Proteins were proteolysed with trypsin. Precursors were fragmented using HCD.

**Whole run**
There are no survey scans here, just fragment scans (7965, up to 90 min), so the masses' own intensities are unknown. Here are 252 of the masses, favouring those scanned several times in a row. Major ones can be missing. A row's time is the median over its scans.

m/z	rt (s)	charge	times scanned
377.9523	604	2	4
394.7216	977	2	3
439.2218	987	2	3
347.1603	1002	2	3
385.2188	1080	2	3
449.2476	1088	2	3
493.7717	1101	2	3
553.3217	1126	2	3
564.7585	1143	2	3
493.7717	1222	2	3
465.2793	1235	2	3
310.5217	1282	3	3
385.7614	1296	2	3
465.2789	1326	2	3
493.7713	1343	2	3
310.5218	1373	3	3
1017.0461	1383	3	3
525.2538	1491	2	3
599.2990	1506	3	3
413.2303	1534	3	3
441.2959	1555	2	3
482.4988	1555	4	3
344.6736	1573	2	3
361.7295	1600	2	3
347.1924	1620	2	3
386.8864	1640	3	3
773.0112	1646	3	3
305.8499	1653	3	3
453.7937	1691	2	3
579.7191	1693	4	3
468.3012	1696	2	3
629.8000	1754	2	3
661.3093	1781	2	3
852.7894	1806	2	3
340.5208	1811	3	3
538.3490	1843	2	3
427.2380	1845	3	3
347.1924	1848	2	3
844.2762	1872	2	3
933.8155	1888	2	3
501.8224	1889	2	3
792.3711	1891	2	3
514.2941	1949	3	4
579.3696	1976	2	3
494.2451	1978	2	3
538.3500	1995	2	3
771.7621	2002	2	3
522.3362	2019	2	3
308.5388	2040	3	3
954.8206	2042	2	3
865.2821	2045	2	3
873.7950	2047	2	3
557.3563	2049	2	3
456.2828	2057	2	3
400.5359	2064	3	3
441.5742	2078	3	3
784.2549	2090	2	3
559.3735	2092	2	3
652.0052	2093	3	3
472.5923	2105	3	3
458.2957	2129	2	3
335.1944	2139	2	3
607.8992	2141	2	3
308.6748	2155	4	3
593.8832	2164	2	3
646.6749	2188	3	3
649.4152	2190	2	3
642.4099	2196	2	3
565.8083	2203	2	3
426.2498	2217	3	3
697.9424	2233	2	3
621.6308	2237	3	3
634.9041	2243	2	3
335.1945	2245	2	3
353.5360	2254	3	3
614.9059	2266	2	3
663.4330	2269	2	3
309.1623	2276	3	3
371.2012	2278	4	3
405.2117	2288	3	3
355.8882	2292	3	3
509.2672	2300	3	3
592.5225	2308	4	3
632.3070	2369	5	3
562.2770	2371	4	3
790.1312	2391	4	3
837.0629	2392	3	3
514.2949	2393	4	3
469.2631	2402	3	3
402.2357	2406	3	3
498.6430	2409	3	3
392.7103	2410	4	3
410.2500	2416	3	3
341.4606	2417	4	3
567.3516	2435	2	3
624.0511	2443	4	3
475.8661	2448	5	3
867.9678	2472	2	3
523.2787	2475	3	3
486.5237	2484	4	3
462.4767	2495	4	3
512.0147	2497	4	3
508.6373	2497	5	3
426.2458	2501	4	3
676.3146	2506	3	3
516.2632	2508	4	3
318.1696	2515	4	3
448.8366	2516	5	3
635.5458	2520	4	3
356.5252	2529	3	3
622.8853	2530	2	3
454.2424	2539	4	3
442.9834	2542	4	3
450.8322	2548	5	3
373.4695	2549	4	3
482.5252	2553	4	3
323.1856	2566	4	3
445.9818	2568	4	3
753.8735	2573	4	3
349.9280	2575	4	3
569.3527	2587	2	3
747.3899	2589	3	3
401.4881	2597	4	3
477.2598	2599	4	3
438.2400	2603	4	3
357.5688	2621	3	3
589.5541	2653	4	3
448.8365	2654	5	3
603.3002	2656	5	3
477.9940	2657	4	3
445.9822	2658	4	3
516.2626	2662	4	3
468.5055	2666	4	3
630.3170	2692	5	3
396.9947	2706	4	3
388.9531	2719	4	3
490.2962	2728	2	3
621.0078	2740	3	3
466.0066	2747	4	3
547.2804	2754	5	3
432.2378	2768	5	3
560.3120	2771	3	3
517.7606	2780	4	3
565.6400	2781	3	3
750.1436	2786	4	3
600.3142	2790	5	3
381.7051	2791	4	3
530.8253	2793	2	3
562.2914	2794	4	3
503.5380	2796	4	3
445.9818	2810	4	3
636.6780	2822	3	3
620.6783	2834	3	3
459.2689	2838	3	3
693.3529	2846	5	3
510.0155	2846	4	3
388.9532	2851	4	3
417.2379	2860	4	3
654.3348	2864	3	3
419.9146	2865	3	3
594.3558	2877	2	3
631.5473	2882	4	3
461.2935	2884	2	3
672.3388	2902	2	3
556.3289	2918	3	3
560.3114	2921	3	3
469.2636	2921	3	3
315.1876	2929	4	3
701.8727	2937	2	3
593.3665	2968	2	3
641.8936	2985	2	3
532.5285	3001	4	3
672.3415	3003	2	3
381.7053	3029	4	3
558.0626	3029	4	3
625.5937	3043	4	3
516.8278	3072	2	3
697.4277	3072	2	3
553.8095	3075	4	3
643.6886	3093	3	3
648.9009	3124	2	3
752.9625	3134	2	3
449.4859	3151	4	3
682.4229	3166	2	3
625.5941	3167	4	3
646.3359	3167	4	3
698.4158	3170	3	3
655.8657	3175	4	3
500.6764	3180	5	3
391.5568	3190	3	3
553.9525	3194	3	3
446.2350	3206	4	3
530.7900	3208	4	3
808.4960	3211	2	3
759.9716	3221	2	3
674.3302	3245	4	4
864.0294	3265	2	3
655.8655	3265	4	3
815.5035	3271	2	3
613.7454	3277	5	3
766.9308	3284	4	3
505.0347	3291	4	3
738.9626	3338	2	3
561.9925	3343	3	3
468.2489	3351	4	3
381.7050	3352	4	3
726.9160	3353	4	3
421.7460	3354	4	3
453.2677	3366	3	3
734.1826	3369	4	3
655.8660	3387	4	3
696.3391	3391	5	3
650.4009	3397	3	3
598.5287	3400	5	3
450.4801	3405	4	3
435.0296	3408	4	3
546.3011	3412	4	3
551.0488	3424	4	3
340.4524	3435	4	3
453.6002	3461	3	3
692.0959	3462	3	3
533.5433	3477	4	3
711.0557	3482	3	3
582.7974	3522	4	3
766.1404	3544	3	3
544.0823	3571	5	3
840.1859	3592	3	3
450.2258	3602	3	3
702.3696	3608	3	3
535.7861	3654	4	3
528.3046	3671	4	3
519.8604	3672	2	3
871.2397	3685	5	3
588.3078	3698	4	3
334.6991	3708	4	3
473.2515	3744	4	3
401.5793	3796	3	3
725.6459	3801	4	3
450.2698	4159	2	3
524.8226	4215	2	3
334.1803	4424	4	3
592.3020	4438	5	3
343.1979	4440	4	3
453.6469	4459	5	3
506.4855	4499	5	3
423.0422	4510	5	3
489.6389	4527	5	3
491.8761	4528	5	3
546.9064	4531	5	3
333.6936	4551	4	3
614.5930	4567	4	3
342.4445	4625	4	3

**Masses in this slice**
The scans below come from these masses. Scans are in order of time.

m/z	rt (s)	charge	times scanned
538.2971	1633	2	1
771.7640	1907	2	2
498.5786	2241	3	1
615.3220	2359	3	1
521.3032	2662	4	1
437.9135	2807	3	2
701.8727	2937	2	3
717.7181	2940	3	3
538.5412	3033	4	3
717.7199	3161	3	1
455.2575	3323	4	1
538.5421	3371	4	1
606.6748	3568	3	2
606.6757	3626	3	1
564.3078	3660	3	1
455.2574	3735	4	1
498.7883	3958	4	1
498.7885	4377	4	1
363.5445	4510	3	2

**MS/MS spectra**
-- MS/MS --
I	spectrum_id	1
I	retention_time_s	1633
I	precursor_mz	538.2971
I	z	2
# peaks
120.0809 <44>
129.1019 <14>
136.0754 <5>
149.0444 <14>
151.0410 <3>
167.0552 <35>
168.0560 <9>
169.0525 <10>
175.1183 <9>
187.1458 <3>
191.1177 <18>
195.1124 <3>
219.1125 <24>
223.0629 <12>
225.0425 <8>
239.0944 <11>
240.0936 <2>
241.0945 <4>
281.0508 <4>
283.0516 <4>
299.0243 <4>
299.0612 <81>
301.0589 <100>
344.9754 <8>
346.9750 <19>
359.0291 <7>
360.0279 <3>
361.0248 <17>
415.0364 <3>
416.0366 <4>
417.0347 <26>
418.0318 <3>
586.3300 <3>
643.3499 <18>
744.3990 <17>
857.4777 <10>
Peak identities: no ion series assigned
Suggested sequence: no reliable match

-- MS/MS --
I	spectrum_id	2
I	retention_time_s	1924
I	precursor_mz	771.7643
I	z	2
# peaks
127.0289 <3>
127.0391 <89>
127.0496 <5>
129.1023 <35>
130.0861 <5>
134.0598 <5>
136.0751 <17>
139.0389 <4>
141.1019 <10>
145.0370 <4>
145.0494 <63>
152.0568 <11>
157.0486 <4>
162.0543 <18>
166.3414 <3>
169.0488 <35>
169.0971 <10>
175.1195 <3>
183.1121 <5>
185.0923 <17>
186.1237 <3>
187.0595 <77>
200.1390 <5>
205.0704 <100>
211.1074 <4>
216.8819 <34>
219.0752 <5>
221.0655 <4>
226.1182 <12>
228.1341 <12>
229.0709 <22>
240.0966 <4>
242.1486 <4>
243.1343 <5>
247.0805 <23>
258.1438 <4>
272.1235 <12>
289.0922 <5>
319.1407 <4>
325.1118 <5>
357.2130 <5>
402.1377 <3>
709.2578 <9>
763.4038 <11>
Peak identities: no ion series assigned
Suggested sequence: not identified

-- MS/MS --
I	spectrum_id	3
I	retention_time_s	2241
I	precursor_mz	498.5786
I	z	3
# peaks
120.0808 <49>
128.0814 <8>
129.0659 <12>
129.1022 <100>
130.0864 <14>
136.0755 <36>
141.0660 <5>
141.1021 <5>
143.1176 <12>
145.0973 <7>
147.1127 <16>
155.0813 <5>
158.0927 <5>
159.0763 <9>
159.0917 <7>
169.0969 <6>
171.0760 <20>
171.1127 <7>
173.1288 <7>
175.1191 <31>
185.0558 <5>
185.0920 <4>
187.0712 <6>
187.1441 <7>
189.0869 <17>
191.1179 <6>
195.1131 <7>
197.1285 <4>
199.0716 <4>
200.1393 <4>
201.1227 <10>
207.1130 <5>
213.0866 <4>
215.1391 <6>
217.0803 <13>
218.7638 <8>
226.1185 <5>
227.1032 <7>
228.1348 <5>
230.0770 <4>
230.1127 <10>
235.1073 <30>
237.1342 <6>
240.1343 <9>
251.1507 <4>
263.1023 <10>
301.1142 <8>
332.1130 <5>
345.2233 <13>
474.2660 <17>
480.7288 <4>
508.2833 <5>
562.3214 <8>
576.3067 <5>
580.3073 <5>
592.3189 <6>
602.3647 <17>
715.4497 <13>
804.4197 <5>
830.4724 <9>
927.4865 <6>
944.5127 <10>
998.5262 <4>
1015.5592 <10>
Peak identities:
* 175.1191 = y1 +R
* 345.2233 = y3 +GL
* 474.2660 = y4 +E
* 602.3647 = y5 +K
* 715.4497 = y6 +L
* 830.4724 = y7 +D
* 944.5127 = y8 +N
* 1015.5592 = y9 +A
* 508.2833 = y9^2
* 217.0803 = b2 +TD
* 332.1130 = b3 +D
* 158.0927 = y1-NH3
* 927.4865 = y8-NH3
* 998.5262 = y9-NH3
* 199.0716 = b2-H2O
* 189.0869 = a2
* 301.1142 = int. AND
* 120.0808 = imm(F)
Suggested sequence: TDDFANDLKEGLR
Assignment confidence: 99%
Runners-up: n/a

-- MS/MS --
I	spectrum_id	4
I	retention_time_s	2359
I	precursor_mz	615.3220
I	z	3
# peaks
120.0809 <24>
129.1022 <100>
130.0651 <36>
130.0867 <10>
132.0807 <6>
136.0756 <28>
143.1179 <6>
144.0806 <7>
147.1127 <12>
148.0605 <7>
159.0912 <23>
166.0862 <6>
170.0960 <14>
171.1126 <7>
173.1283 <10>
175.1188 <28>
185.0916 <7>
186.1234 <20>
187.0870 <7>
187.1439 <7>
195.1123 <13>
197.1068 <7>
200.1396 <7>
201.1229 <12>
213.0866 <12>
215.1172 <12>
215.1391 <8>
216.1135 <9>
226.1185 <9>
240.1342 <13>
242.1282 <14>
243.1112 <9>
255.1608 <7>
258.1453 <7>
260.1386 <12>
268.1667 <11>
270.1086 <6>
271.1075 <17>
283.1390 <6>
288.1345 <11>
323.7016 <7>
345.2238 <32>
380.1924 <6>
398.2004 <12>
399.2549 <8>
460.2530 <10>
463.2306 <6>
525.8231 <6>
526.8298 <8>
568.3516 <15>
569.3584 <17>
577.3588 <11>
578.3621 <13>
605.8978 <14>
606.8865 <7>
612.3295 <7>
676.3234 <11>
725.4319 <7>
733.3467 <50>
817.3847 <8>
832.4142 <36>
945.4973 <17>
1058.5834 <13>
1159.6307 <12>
Peak identities:
* 175.1188 = y1 +R
* 345.2238 = y3 +LG
* 460.2530 = y4 +D
* 676.3234 = y6 +SE
* 733.3467 = y7 +G
* 832.4142 = y8 +V
* 945.4973 = y9 +I
* 1058.5834 = y10 +L
* 1159.6307 = y11 +T
* 288.1345 = b2 +WT
* 260.1386 = a2
* 270.1086 = int. PDG
* 398.2004 = int. PDGK
* 159.0912 = imm(W)
Suggested sequence: WTPDGKTLIVGSEDLGR
Assignment confidence: 99%
Runners-up: n/a

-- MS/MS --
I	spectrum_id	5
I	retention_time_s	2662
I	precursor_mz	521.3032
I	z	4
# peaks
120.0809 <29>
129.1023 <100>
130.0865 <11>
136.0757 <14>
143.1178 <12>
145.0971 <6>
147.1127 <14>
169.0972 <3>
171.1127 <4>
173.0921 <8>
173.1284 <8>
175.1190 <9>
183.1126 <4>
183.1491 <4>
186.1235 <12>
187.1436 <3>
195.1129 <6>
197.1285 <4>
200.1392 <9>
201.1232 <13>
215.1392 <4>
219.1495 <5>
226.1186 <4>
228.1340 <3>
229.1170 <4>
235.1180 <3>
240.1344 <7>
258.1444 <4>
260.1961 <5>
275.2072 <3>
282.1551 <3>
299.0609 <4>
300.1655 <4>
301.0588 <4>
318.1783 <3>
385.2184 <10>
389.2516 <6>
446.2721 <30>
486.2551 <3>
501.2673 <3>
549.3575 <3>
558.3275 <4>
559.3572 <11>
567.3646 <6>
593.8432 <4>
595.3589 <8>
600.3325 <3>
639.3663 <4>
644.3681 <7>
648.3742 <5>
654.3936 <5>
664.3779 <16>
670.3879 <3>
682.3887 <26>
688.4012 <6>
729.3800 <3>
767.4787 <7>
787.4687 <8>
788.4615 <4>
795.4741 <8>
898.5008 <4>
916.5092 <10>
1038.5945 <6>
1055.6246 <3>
Peak identities:
* 147.1127 = y1 +K
* 275.2072 = y2 +K
* 389.2516 = y4 +GG
* 446.2721 = y5 +G
* 559.3572 = y6 +I
* 688.4012 = y7 +E
* 787.4687 = y8 +V
* 916.5092 = y9 +E
* 558.3275 = y11^2 +AK
* 593.8432 = y12^2 +A
* 644.3681 = y13^2 +T
* 229.1170 = b2 +DL
* 385.2184 = b3 +R
* 595.3589 = b5 +PL
* 682.3887 = b6 +S
* 795.4741 = b7 +I
* 1038.5945 = b10 +TAA
* 648.3742 = b12^2 +KE
* 129.1023 = y1-H2O
* 130.0865 = y1-NH3
* 670.3879 = y7-H2O
* 898.5008 = y9-H2O
* 664.3779 = b6-H2O
* 639.3663 = b12-H2O^2
* 201.1232 = a2
* 567.3646 = a5
* 654.3936 = a6
* 767.4787 = a7
* 143.1178 = int. IG-CO
* 145.0971 = int. TA-CO
* 171.1127 = int. IG
* 173.0921 = int. TA
* 186.1235 = int. GK
* 187.1436 = int. IT-CO
* 197.1285 = int. IT-H2O
* 200.1392 = int. AK
* 215.1392 = int. IT
* 228.1340 = int. IGG
* 240.1344 = int. KE-H2O
* 258.1444 = int. KE
* 300.1655 = int. GGGK
* 486.2551 = int. KEVE
Suggested sequence: DLRPLSITAAKEVEIGGGKK
Assignment confidence: 99%
Runners-up: n/a

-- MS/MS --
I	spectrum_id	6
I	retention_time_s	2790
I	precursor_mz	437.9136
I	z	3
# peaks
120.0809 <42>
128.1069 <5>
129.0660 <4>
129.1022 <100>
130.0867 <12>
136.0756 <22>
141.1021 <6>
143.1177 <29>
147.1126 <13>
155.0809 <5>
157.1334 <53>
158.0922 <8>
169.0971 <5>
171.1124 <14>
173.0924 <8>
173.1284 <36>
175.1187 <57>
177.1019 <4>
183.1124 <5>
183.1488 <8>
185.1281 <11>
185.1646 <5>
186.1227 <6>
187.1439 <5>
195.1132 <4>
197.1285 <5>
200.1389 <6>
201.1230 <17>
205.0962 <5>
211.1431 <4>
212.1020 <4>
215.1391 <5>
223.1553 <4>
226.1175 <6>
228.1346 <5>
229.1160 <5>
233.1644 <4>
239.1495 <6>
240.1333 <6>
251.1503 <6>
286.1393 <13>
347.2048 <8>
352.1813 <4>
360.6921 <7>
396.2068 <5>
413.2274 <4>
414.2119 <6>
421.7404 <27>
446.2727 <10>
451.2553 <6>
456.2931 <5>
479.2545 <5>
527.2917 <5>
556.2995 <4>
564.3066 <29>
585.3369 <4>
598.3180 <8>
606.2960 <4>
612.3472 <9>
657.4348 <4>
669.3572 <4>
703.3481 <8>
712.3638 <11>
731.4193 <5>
Peak identities:
* 175.1187 = y1 +R
* 421.7404 = y6^2
* 479.2545 = y7^2 +D
* 564.3066 = y9^2 +GL
* 185.1281 = b2 +AL
* 158.0922 = y1-NH3
* 451.2553 = y3-NH3
* 598.3180 = y4-NH3
* 712.3638 = y5-NH3
* 413.2274 = y6-NH3^2
* 157.1334 = a2
* 286.1393 = int. GLD
* 120.0809 = imm(F)
Suggested sequence: ALGLDINFHRR
Assignment confidence: 90%
Runners-up: n/a

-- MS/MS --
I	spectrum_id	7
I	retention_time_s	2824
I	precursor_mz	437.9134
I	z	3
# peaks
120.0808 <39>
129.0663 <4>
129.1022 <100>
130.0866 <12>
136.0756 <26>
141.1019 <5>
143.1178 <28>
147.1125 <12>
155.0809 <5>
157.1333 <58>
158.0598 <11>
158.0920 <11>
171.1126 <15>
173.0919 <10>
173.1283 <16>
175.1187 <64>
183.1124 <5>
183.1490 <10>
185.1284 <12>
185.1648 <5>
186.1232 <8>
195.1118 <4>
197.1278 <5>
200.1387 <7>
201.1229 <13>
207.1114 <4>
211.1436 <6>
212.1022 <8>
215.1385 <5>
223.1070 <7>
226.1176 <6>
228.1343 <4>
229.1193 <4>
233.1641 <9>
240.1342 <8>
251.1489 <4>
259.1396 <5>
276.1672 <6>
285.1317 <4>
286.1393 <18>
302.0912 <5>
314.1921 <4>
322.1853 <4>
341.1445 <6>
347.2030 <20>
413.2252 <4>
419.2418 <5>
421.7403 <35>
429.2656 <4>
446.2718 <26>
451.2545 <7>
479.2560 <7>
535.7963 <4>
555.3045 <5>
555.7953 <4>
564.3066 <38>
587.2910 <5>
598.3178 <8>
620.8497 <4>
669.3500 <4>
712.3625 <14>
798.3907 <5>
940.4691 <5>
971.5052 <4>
Same precursor as scan 6. The peaks in common include scan 6's b2, y1, y6^2, y7^2 and y9^2.
Peak identities:
* 175.1187 = y1 +R
* 421.7403 = y6^2
* 479.2560 = y7^2 +D
* 535.7963 = y8^2 +L
* 564.3066 = y9^2 +G
* 620.8497 = y10^2 +L
* 185.1284 = b2 +AL
* 158.0920 = y1-NH3
* 314.1921 = y2-NH3
* 451.2545 = y3-NH3
* 598.3178 = y4-NH3
* 712.3625 = y5-NH3
* 413.2252 = y6-NH3^2
* 940.4691 = y7-NH3
* 555.3045 = y9-H2O^2
* 555.7953 = y9-NH3^2
* 157.1333 = a2
* 286.1393 = int. GLD
* 120.0808 = imm(F)
Suggested sequence: ALGLDINFHRR
Assignment confidence: 99%
Runners-up: n/a

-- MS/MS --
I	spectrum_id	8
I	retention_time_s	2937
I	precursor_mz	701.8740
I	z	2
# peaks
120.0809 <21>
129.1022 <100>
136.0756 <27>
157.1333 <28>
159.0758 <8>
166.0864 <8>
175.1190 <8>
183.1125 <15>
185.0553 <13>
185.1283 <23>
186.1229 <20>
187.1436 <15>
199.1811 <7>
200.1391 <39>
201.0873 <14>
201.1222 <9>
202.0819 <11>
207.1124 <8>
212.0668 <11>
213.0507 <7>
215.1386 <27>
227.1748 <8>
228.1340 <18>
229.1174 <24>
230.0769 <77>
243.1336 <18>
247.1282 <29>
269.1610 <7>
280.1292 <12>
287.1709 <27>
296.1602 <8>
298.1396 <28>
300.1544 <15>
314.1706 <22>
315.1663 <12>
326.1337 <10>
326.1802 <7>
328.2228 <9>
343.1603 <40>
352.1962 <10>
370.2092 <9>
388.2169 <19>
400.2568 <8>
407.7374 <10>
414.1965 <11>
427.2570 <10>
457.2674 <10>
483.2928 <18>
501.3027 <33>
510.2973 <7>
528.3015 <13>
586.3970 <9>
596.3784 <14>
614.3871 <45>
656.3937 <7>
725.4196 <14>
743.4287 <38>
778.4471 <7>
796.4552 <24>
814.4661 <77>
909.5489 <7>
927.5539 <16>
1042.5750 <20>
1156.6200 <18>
Peak identities:
* 247.1282 = y2 +ID
* 159.0758 = b2 +TG
* 287.1709 = b3 +K
* 388.2169 = b4 +T
* 501.3027 = b5 +L
* 614.3871 = b6 +L
* 743.4287 = b7 +E
* 814.4661 = b8 +A
* 407.7374 = b8^2
* 927.5539 = b9 +I
* 1042.5750 = b10 +D
* 1156.6200 = b11 +N
* 229.1174 = y2-H2O
* 343.1603 = y3-H2O
* 269.1610 = b3-H2O
* 370.2092 = b4-H2O
* 483.2928 = b5-H2O
* 596.3784 = b6-H2O
* 725.4196 = b7-H2O
* 796.4552 = b8-H2O
* 296.1602 = int. LEA-H2O
* 300.1544 = int. AID
* 314.1706 = int. LEA
* 328.2228 = int. TLL
* 400.2568 = int. GKTL
* 414.1965 = int. AIDN
* 427.2570 = int. LLEA
* 457.2674 = int. TLLE
Suggested sequence: TGKTLLEAIDNID
Assignment confidence: 99%
Runners-up: n/a

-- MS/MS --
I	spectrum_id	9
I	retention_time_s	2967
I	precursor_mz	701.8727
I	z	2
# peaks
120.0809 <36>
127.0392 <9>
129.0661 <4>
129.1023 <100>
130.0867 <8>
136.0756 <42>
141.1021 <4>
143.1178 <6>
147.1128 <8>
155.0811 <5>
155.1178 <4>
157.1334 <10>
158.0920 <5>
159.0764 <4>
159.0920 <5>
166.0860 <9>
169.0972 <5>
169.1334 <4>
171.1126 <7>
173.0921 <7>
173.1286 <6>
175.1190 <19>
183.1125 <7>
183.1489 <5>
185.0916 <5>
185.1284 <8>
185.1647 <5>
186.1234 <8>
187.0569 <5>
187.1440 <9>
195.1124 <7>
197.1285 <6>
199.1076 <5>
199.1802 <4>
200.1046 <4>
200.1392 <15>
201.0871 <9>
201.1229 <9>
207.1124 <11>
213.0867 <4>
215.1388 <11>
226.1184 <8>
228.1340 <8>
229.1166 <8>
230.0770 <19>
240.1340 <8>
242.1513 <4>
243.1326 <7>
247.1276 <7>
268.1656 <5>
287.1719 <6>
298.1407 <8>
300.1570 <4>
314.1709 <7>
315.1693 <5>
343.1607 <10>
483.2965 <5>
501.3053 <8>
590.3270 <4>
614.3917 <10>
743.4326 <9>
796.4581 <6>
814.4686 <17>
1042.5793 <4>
Same precursor as scan 8. The peaks in common include scan 8's b2, b3, b5, b6, b7, b8, b10 and y2.
Peak identities:
* 247.1276 = y2 +ID
* 159.0764 = b2 +TG
* 287.1719 = b3 +K
* 501.3053 = b5 +TL
* 614.3917 = b6 +L
* 743.4326 = b7 +E
* 814.4686 = b8 +A
* 1042.5793 = b10 +ID
* 229.1166 = y2-H2O
* 343.1607 = y3-H2O
* 483.2965 = b5-H2O
* 796.4581 = b8-H2O
Suggested sequence: TGKTLLEAIDNID
Assignment confidence: 99%
Runners-up: n/a

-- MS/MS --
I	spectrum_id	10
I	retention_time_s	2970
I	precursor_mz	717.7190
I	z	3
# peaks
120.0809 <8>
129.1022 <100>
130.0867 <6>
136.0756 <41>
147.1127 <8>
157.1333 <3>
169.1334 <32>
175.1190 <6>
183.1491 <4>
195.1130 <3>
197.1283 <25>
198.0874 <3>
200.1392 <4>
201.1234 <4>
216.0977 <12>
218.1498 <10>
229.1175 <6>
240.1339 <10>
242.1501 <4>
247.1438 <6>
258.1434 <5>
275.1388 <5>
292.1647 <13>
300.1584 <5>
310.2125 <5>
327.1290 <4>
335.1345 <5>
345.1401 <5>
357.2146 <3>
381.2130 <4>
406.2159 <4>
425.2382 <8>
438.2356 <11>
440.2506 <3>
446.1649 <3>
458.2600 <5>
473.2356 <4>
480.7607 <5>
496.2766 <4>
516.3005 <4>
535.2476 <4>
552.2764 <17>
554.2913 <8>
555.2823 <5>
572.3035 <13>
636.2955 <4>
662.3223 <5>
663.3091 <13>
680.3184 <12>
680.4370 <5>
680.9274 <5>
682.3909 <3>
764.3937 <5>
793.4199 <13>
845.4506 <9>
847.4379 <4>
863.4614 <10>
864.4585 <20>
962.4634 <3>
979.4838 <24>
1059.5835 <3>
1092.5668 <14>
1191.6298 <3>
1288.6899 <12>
Peak identities:
* 147.1127 = y1 +K
* 218.1498 = y2 +A
* 381.2130 = y3 +Y
* 438.2356 = y4 +G
* 552.2764 = y5 +N
* 793.4199 = y7 +LQ
* 864.4585 = y8 +A
* 979.4838 = y9 +D
* 1092.5668 = y10 +I
* 1191.6298 = y11 +V
* 1288.6899 = y12 +P
* 292.1647 = b2 +YK
* 636.2955 = b5 +NTE
* 764.3937 = b6 +K
* 863.4614 = b7 +V
* 480.7607 = b8^2 +P
* 1059.5835 = b9 +V
* 129.1022 = y1-H2O
* 130.0867 = y1-NH3
* 200.1392 = y2-H2O
* 201.1234 = y2-NH3
* 535.2476 = y5-NH3
* 663.3091 = y6-NH3
* 847.4379 = y8-NH3
* 962.4634 = y9-NH3
* 275.1388 = b2-NH3
* 845.4506 = b7-H2O
* 169.1334 = int. VP-CO
* 197.1283 = int. VP
* 198.0874 = int. NT-H2O
* 216.0977 = int. NT
* 229.1175 = int. ID
* 240.1339 = int. EK-H2O
* 242.1501 = int. LQ
* 258.1434 = int. EK
* 310.2125 = int. PVI
* 327.1290 = int. NTE-H2O
* 335.1345 = int. NGY
* 345.1401 = int. NTE
* 357.2146 = int. EKV
* 425.2382 = int. PVID
* 458.2600 = int. TEKV
* 473.2356 = int. KNTE
* 496.2766 = int. PVIDA
* 136.0756 = imm(Y)
Suggested sequence: YKNTEKVPVIDALQNGYAK
Assignment confidence: 99%
Runners-up: n/a

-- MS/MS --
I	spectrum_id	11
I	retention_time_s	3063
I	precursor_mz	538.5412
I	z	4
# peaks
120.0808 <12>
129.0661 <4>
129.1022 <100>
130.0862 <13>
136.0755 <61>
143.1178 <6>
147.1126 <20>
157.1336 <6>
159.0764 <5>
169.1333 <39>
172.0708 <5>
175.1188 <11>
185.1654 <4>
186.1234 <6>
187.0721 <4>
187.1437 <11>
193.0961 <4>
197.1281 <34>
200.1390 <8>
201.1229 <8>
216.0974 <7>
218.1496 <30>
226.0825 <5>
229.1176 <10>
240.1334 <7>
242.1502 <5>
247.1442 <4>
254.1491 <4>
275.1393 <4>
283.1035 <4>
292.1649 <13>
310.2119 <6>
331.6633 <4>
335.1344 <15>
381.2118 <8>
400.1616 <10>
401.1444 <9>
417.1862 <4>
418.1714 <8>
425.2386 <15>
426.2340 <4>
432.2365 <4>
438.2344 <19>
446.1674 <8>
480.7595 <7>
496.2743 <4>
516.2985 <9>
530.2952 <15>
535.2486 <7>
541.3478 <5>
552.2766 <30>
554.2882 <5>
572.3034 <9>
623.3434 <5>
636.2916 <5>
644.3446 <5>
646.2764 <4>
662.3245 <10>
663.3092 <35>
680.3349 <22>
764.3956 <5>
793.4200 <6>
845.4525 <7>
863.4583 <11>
Same neutral mass as scan 10, at another charge, but 2 min later. The peaks in common include that scan's b7, b8^2, y1, y2, y3, y4, y5 and y7.
Peak identities:
* 147.1126 = y1 +K
* 218.1496 = y2 +A
* 381.2118 = y3 +Y
* 438.2344 = y4 +G
* 552.2766 = y5 +N
* 680.3349 = y6 +Q
* 793.4200 = y7 +L
* 292.1649 = b2 +YK
* 636.2916 = b5 +NTE
* 764.3956 = b6 +K
* 863.4583 = b7 +V
* 432.2365 = b7^2
* 480.7595 = b8^2 +P
* 530.2952 = b9^2 +V
* 644.3446 = b11^2 +ID
* 129.1022 = y1-H2O
* 130.0862 = y1-NH3
* 200.1390 = y2-H2O
* 201.1229 = y2-NH3
* 535.2486 = y5-NH3
* 663.3092 = y6-NH3
* 275.1393 = b2-NH3
* 845.4525 = b7-H2O
* 159.0764 = int. DA-CO
* 169.1333 = int. VP-CO
* 172.0708 = int. NG
* 187.0721 = int. DA
* 197.1281 = int. VP
* 216.0974 = int. NT
* 229.1176 = int. ID
* 242.1502 = int. LQ
* 310.2119 = int. PVI
* 335.1344 = int. NGY
* 425.2386 = int. PVID
* 496.2743 = int. PVIDA
* 136.0755 = imm(Y)
Suggested sequence: YKNTEKVPVIDALQNGYAK
Assignment confidence: 99%
Runners-up: n/a

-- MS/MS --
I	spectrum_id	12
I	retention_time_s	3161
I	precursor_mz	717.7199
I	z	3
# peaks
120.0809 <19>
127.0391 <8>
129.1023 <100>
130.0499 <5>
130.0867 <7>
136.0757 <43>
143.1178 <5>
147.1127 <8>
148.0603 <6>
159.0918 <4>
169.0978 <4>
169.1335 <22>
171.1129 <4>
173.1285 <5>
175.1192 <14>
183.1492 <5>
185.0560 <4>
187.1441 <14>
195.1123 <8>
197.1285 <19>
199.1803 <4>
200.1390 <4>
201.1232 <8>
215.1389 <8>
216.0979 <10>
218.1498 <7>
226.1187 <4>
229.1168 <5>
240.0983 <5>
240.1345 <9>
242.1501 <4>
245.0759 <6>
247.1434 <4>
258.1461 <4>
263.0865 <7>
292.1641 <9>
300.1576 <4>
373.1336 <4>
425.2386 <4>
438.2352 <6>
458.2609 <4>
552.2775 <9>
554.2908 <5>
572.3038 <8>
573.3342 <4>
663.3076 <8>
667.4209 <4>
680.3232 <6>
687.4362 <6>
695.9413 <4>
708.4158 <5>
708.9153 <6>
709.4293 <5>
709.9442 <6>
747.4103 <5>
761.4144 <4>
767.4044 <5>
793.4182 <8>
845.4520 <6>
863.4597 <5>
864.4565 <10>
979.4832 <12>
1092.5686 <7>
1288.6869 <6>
Same neutral mass as scan 11, in a different charge state, but 2 min later. Shared peaks include that scan's b2, b7, y1, y2, y4, y5 and y7.
Peak identities:
* 147.1127 = y1 +K
* 218.1498 = y2 +A
* 438.2352 = y4 +GY
* 552.2775 = y5 +N
* 793.4182 = y7 +LQ
* 864.4565 = y8 +A
* 979.4832 = y9 +D
* 1092.5686 = y10 +I
* 1288.6869 = y12 +PV
* 292.1641 = b2 +YK
* 863.4597 = b7
* 129.1023 = y1-H2O
* 130.0867 = y1-NH3
* 200.1390 = y2-H2O
* 201.1232 = y2-NH3
* 663.3076 = y6-NH3
* 845.4520 = b7-H2O
* 300.1576 = int. IDA
* 425.2386 = int. PVID
* 458.2609 = int. TEKV
* 136.0757 = imm(Y)
Suggested sequence: YKNTEKVPVIDALQNGYAK
Assignment confidence: 99%
Runners-up: n/a

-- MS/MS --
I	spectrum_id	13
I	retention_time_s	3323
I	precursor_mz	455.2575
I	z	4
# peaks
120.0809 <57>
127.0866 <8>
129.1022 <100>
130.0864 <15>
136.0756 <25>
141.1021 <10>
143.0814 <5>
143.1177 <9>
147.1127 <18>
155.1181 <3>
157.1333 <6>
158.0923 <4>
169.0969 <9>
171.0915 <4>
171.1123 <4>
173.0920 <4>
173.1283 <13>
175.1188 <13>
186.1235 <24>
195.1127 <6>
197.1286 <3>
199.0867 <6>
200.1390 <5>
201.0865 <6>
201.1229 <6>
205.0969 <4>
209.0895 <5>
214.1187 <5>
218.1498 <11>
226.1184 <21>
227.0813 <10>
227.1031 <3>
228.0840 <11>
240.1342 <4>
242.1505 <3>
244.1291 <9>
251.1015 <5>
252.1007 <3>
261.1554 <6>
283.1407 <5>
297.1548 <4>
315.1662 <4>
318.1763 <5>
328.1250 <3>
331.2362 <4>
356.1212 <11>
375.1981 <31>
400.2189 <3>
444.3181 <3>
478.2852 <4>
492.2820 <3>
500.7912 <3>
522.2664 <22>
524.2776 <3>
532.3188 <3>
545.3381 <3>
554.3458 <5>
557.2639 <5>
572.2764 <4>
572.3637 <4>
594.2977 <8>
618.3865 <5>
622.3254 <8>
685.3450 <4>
Peak identities:
* 147.1127 = y1 +K
* 218.1498 = y2 +A
* 331.2362 = y3 +L
* 444.3181 = y4 +L
* 214.1187 = b2 +NV
* 129.1022 = y1-H2O
* 130.0864 = y1-NH3
* 200.1390 = y2-H2O
* 201.1229 = y2-NH3
* 186.1235 = a2
* 136.0756 = imm(Y)
Suggested sequence: NVAAKEAAAEYKQLLAK
Assignment confidence: 90%
Runners-up: n/a
Another precursor seems to contribute: DKAEGALKGIQNAFGGNK, charge 4, m/z 455.24; its peaks: b2 244.1291, y2 261.1554, b3 315.1662, y3 318.1763, y4 375.1981, y5 522.2664

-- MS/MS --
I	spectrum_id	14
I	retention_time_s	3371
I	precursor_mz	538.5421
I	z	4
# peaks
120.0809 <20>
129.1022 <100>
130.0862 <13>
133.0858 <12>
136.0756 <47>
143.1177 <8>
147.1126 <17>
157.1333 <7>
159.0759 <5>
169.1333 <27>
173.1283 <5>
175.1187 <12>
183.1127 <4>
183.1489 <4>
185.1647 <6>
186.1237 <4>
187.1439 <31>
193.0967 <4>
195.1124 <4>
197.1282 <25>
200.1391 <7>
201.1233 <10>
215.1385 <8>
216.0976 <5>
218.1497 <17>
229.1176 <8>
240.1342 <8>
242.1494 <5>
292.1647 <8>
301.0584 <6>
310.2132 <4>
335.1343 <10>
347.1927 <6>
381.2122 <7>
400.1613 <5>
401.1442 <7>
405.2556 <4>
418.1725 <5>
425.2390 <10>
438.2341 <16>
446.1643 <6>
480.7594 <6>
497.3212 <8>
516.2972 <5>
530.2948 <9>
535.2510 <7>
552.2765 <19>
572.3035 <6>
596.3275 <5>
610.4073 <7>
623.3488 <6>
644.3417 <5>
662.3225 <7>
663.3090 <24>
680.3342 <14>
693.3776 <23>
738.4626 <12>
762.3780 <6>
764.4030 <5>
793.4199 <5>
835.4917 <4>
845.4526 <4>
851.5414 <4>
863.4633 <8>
The same neutral mass as scan 12, at another charge, but 4 min later. The peaks in common include that scan's b2, b7, y1, y2, y4, y5 and y7.
Peak identities:
* 147.1126 = y1 +K
* 218.1497 = y2 +A
* 381.2122 = y3 +Y
* 438.2341 = y4 +G
* 552.2765 = y5 +N
* 680.3342 = y6 +Q
* 793.4199 = y7 +L
* 596.3275 = y11^2
* 292.1647 = b2 +YK
* 863.4633 = b7
* 480.7594 = b8^2 +P
* 530.2948 = b9^2 +V
* 129.1022 = y1-H2O
* 130.0862 = y1-NH3
* 200.1391 = y2-H2O
* 201.1233 = y2-NH3
* 535.2510 = y5-NH3
* 663.3090 = y6-NH3
* 845.4526 = b7-H2O
* 310.2132 = int. PVI
* 335.1343 = int. NGY
* 425.2390 = int. PVID
* 136.0756 = imm(Y)
Suggested sequence: YKNTEKVPVIDALQNGYAK
Assignment confidence: 99%
Runners-up: n/a

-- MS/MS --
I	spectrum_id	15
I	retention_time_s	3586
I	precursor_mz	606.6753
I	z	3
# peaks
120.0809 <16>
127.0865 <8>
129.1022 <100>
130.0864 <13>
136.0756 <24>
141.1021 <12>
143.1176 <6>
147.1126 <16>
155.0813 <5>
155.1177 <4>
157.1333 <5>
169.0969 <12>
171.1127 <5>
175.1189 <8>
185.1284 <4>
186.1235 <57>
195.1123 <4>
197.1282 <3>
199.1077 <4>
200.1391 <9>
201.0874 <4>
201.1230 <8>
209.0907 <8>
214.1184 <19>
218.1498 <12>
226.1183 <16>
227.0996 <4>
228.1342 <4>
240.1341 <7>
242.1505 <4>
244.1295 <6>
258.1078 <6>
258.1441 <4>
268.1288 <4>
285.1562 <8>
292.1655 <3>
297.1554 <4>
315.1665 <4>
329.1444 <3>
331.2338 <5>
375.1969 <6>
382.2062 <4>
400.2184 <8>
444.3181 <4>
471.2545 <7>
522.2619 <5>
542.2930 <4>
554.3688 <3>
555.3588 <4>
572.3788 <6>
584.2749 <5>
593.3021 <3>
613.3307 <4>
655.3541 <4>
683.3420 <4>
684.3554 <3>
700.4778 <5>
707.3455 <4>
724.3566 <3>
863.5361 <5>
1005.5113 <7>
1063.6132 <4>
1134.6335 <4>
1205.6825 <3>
The same neutral mass as scan 13, in a different charge state, but 4 min later. Shared peaks include that scan's b2, y1, y2, y3 and y4.
Peak identities:
* 147.1126 = y1 +K
* 218.1498 = y2 +A
* 331.2338 = y3 +L
* 444.3181 = y4 +L
* 572.3788 = y5 +Q
* 700.4778 = y6 +K
* 863.5361 = y7 +Y
* 1063.6132 = y9 +AE
* 1205.6825 = y11 +AA
* 214.1184 = b2 +NV
* 285.1562 = b3 +A
* 613.3307 = b6 +AKE
* 129.1022 = y1-H2O
* 130.0864 = y1-NH3
* 200.1391 = y2-H2O
* 201.1230 = y2-NH3
* 268.1288 = b3-NH3
* 186.1235 = a2
* 242.1505 = int. VAA
* 400.2184 = int. AAKE
* 136.0756 = imm(Y)
Suggested sequence: NVAAKEAAAEYKQLLAK
Assignment confidence: 99%
Runners-up: n/a

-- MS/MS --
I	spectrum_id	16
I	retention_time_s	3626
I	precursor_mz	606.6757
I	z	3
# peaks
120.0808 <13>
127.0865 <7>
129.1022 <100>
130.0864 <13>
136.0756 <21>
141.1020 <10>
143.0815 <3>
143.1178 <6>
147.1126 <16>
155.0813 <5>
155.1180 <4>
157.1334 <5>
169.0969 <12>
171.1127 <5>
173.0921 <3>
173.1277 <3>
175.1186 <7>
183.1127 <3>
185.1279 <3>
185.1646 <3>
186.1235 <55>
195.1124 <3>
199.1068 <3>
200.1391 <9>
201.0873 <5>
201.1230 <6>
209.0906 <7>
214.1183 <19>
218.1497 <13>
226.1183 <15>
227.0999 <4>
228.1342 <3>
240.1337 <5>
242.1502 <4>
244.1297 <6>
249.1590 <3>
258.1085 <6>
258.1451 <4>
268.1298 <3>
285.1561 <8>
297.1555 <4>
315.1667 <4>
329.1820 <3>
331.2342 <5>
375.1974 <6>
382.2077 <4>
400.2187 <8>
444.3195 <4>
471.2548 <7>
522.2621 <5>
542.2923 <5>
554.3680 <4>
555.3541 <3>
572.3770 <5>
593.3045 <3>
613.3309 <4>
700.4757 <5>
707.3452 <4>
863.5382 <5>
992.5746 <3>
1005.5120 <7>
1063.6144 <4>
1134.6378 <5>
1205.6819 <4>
The same precursor as scan 15. The peaks in common include that scan's y2, y3, y4, y5, y6, y7, y9 and y11.
Peak identities:
* 147.1126 = y1 +K
* 218.1497 = y2 +A
* 331.2342 = y3 +L
* 444.3195 = y4 +L
* 572.3770 = y5 +Q
* 700.4757 = y6 +K
* 863.5382 = y7 +Y
* 992.5746 = y8 +E
* 1063.6144 = y9 +A
* 1205.6819 = y11 +AA
* 214.1183 = b2 +NV
* 285.1561 = b3 +A
* 613.3309 = b6 +AKE
* 129.1022 = y1-H2O
* 130.0864 = y1-NH3
* 200.1391 = y2-H2O
* 201.1230 = y2-NH3
* 555.3541 = y5-NH3
* 268.1298 = b3-NH3
* 186.1235 = a2
* 242.1502 = int. VAA
* 329.1820 = int. AKE
* 400.2187 = int. AAKE
* 136.0756 = imm(Y)
Suggested sequence: NVAAKEAAAEYKQLLAK
Assignment confidence: 99%
Runners-up: n/a

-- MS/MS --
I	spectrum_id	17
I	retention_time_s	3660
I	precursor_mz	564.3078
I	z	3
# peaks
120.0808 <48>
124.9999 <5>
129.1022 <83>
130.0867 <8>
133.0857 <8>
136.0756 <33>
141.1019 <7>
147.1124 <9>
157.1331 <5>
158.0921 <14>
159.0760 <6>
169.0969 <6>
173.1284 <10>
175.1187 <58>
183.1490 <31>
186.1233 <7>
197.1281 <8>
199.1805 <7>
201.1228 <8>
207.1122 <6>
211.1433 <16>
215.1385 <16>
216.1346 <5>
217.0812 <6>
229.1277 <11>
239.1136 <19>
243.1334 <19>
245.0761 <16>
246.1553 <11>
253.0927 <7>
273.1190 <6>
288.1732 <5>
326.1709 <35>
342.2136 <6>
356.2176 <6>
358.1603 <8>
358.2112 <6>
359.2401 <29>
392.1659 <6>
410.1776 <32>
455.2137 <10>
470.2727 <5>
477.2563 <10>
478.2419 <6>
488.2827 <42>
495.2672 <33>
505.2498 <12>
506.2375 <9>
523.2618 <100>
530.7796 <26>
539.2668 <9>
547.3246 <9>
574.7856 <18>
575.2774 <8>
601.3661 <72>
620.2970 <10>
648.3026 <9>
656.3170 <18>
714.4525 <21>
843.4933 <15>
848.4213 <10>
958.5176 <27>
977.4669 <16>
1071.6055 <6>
Peak identities:
* 175.1187 = y1 +R
* 246.1553 = y2 +A
* 359.2401 = y3 +I
* 488.2827 = y4 +E
* 601.3661 = y5 +I
* 714.4525 = y6 +I
* 843.4933 = y7 +E
* 958.5176 = y8 +D
* 1071.6055 = y9 +L
* 239.1136 = b2 +HT
* 410.1776 = b4 +GN
* 523.2618 = b5 +I
* 848.4213 = b8 +PLD
* 977.4669 = b9 +E
* 158.0921 = y1-NH3
* 229.1277 = y2-NH3
* 342.2136 = y3-NH3
* 470.2727 = y4-H2O
* 392.1659 = b4-H2O
* 505.2498 = b5-H2O
* 506.2375 = b5-NH3
* 495.2672 = a5
* 159.0760 = int. TG
* 183.1490 = int. IP-CO
* 211.1433 = int. IP
* 215.1385 = int. EI-CO
* 217.0812 = int. DE-CO
* 243.1334 = int. EI
* 245.0761 = int. DE
* 273.1190 = int. TGN
* 326.1709 = int. PLD
* 356.2176 = int. EII
* 358.1603 = int. LDE
* 455.2137 = int. PLDE
Suggested sequence: HTGNIPLDEIIEIAR
Assignment confidence: 99%
Runners-up: n/a

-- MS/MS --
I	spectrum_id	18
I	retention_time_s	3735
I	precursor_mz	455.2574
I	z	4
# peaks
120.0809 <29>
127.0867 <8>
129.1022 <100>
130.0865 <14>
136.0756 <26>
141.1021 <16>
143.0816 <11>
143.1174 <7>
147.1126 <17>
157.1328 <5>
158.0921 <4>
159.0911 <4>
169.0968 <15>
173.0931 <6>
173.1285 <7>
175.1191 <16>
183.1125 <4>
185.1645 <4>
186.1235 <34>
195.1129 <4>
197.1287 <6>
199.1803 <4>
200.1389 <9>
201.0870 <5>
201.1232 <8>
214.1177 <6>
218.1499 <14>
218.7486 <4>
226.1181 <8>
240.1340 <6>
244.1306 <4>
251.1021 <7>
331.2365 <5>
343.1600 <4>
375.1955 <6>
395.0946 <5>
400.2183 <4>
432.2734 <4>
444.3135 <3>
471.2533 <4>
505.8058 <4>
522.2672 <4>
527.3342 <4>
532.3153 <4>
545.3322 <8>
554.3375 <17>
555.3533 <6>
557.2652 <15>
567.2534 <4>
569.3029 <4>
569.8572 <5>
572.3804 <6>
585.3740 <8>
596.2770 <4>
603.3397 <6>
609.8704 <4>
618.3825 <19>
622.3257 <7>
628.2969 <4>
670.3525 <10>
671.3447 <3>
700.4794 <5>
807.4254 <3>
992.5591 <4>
Same precursor as scan 13, but 7 min later. Shared peaks include that scan's b2, y1, y2, y3 and y4.
Peak identities:
* 147.1126 = y1 +K
* 218.1499 = y2 +A
* 331.2365 = y3 +L
* 444.3135 = y4 +L
* 572.3804 = y5 +Q
* 700.4794 = y6 +K
* 432.2734 = y7^2 +Y
* 992.5591 = y8 +E
* 532.3153 = y9^2 +A
* 603.3397 = y11^2 +AA
* 214.1177 = b2 +NV
* 129.1022 = y1-H2O
* 130.0865 = y1-NH3
* 200.1389 = y2-H2O
* 201.1232 = y2-NH3
* 555.3533 = y5-NH3
* 186.1235 = a2
* 343.1600 = int. EAAA
* 400.2183 = int. AAKE
* 136.0756 = imm(Y)
Suggested sequence: NVAAKEAAAEYKQLLAK
Assignment confidence: 99%
Runners-up: n/a

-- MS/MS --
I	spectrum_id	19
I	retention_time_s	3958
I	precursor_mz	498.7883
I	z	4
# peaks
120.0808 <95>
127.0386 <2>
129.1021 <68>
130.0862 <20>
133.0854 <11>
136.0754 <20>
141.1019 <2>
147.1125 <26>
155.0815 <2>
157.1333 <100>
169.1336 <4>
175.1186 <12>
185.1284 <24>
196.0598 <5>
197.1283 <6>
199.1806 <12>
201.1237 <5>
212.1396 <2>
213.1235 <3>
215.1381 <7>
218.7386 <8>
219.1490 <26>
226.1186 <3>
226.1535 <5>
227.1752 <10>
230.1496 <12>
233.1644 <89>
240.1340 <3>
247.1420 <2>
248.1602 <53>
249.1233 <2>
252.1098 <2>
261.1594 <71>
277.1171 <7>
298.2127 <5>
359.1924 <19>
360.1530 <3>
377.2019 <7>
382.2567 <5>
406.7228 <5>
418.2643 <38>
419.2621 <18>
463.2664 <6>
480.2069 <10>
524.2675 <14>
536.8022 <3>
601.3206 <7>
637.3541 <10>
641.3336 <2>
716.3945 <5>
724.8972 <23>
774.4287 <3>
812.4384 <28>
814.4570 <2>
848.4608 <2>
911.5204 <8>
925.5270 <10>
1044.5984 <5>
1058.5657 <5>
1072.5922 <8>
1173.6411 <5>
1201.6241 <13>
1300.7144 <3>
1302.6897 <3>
Peak identities:
* 147.1125 = y1 +K
* 248.1602 = y2 +T
* 377.2019 = y3 +E
* 524.2675 = y4 +F
* 637.3541 = y5 +L
* 724.8972 = y12^2
* 774.4287 = y13^2 +V
* 185.1284 = b2 +AI
* 298.2127 = b3 +L
* 129.1021 = y1-H2O
* 130.0862 = y1-NH3
* 230.1496 = y2-H2O
* 359.1924 = y3-H2O
* 157.1333 = a2
* 169.1336 = int. VP-CO
* 197.1283 = int. VP
* 199.1806 = int. IL-CO
* 219.1490 = int. FV-CO
* 226.1535 = int. PK
* 227.1752 = int. IL
* 233.1644 = int. LF-CO
* 247.1420 = int. FV
* 249.1233 = int. FE-CO
* 261.1594 = int. LF
* 277.1171 = int. FE
* 360.1530 = int. PFD
* 382.2567 = int. PKR
* 120.0808 = imm(F)
Suggested sequence: AILFVPKRAPFDLFETK
Assignment confidence: 99%
Runners-up: n/a

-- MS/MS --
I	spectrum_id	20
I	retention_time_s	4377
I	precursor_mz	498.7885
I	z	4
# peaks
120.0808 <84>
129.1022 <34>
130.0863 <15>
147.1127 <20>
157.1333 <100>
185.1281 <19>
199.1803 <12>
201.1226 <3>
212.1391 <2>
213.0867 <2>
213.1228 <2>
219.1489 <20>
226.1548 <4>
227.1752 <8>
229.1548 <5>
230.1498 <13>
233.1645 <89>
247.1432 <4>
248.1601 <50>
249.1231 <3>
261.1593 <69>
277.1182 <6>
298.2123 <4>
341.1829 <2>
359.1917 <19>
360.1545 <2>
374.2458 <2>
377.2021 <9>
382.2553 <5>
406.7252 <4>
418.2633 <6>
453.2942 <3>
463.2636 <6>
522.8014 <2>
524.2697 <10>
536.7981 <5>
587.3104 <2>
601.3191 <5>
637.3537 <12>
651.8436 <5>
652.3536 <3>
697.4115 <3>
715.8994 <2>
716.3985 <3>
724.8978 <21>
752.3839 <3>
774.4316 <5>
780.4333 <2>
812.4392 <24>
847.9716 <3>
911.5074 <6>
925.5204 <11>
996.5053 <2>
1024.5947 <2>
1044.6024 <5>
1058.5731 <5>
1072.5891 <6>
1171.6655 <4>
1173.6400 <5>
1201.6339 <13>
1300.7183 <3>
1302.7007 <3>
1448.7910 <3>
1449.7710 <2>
Same precursor as scan 19, but 7 min later. Recurring here: that scan's b3, y1, y2, y3, y4, y5, y12^2 and y13^2.
Peak identities:
* 147.1127 = y1 +K
* 248.1601 = y2 +T
* 377.2021 = y3 +E
* 524.2697 = y4 +F
* 637.3537 = y5 +L
* 752.3839 = y6 +D
* 996.5053 = y8 +PF
* 1448.7910 = y12
* 724.8978 = y12^2
* 774.4316 = y13^2 +V
* 847.9716 = y14^2 +F
* 185.1281 = b2 +AI
* 298.2123 = b3 +L
* 129.1022 = y1-H2O
* 130.0863 = y1-NH3
* 230.1498 = y2-H2O
* 359.1917 = y3-H2O
* 715.8994 = y12-H2O^2
* 157.1333 = a2
* 199.1803 = int. IL-CO
* 219.1489 = int. FV-CO
* 226.1548 = int. PK
* 227.1752 = int. IL
* 233.1645 = int. LF-CO
* 247.1432 = int. FV
* 249.1231 = int. FE-CO
* 261.1593 = int. LF
* 277.1182 = int. FE
* 360.1545 = int. PFD
* 374.2458 = int. ILF
* 382.2553 = int. PKR
* 453.2942 = int. PKRA
* 697.4115 = int. PKRAPF
* 120.0808 = imm(F)
* 716.3985 = y12-H2O^2 M+1
Suggested sequence: AILFVPKRAPFDLFETK
Assignment confidence: 99%
Runners-up: n/a

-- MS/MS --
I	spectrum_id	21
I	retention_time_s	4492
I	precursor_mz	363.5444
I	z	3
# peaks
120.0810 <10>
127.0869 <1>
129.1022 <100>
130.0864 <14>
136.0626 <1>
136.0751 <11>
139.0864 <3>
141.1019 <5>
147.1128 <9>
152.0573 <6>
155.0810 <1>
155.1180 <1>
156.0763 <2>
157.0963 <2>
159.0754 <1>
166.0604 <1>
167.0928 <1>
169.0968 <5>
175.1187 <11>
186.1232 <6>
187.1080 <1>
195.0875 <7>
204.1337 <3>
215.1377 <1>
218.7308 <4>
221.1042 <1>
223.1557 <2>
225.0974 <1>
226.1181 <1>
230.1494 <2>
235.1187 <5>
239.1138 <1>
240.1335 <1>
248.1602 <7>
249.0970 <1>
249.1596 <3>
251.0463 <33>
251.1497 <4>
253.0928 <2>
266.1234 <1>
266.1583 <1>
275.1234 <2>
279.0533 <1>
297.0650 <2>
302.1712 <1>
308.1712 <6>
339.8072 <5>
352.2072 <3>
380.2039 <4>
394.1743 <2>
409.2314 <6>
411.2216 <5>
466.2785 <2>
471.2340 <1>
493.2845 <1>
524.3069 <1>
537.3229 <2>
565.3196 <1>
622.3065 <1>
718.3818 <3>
Peak identities:
* 147.1128 = y1 +K
* 248.1602 = y2 +T
* 411.2216 = y3 +Y
* 524.3069 = y4 +L
* 718.3818 = y6 +GH
* 186.1232 = b2 +GK
* 565.3196 = b6
* 129.1022 = y1-H2O
* 130.0864 = y1-NH3
* 230.1494 = y2-H2O
* 169.0968 = b2-NH3
* 226.1181 = b3-NH3
* 537.3229 = a6
* 308.1712 = int. GHL
* 380.2039 = int. GKGH
* 471.2340 = int. GHLY
* 136.0751 = imm(Y)
Suggested sequence: GKGKGHLYTK
Assignment confidence: 99%
Runners-up: n/a

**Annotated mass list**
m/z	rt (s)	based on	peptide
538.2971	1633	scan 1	no label
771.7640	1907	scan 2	no label
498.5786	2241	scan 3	TDDFANDLKEGLR
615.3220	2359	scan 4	WTPDGKTLIVGSEDLGR
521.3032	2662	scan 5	DLRPLSITAAKEVEIGGGKK
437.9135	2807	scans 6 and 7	ALGLDINFHRR
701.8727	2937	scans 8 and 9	TGKTLLEAIDNID
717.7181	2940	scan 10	YKNTEKVPVIDALQNGYAK
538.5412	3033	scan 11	YKNTEKVPVIDALQNGYAK
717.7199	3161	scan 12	YKNTEKVPVIDALQNGYAK
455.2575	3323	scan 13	NVAAKEAAAEYKQLLAK
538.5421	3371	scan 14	YKNTEKVPVIDALQNGYAK
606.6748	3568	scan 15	NVAAKEAAAEYKQLLAK
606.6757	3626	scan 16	NVAAKEAAAEYKQLLAK
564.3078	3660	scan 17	HTGNIPLDEIIEIAR
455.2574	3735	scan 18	NVAAKEAAAEYKQLLAK
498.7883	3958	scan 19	AILFVPKRAPFDLFETK
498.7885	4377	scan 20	AILFVPKRAPFDLFETK
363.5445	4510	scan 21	GKGKGHLYTK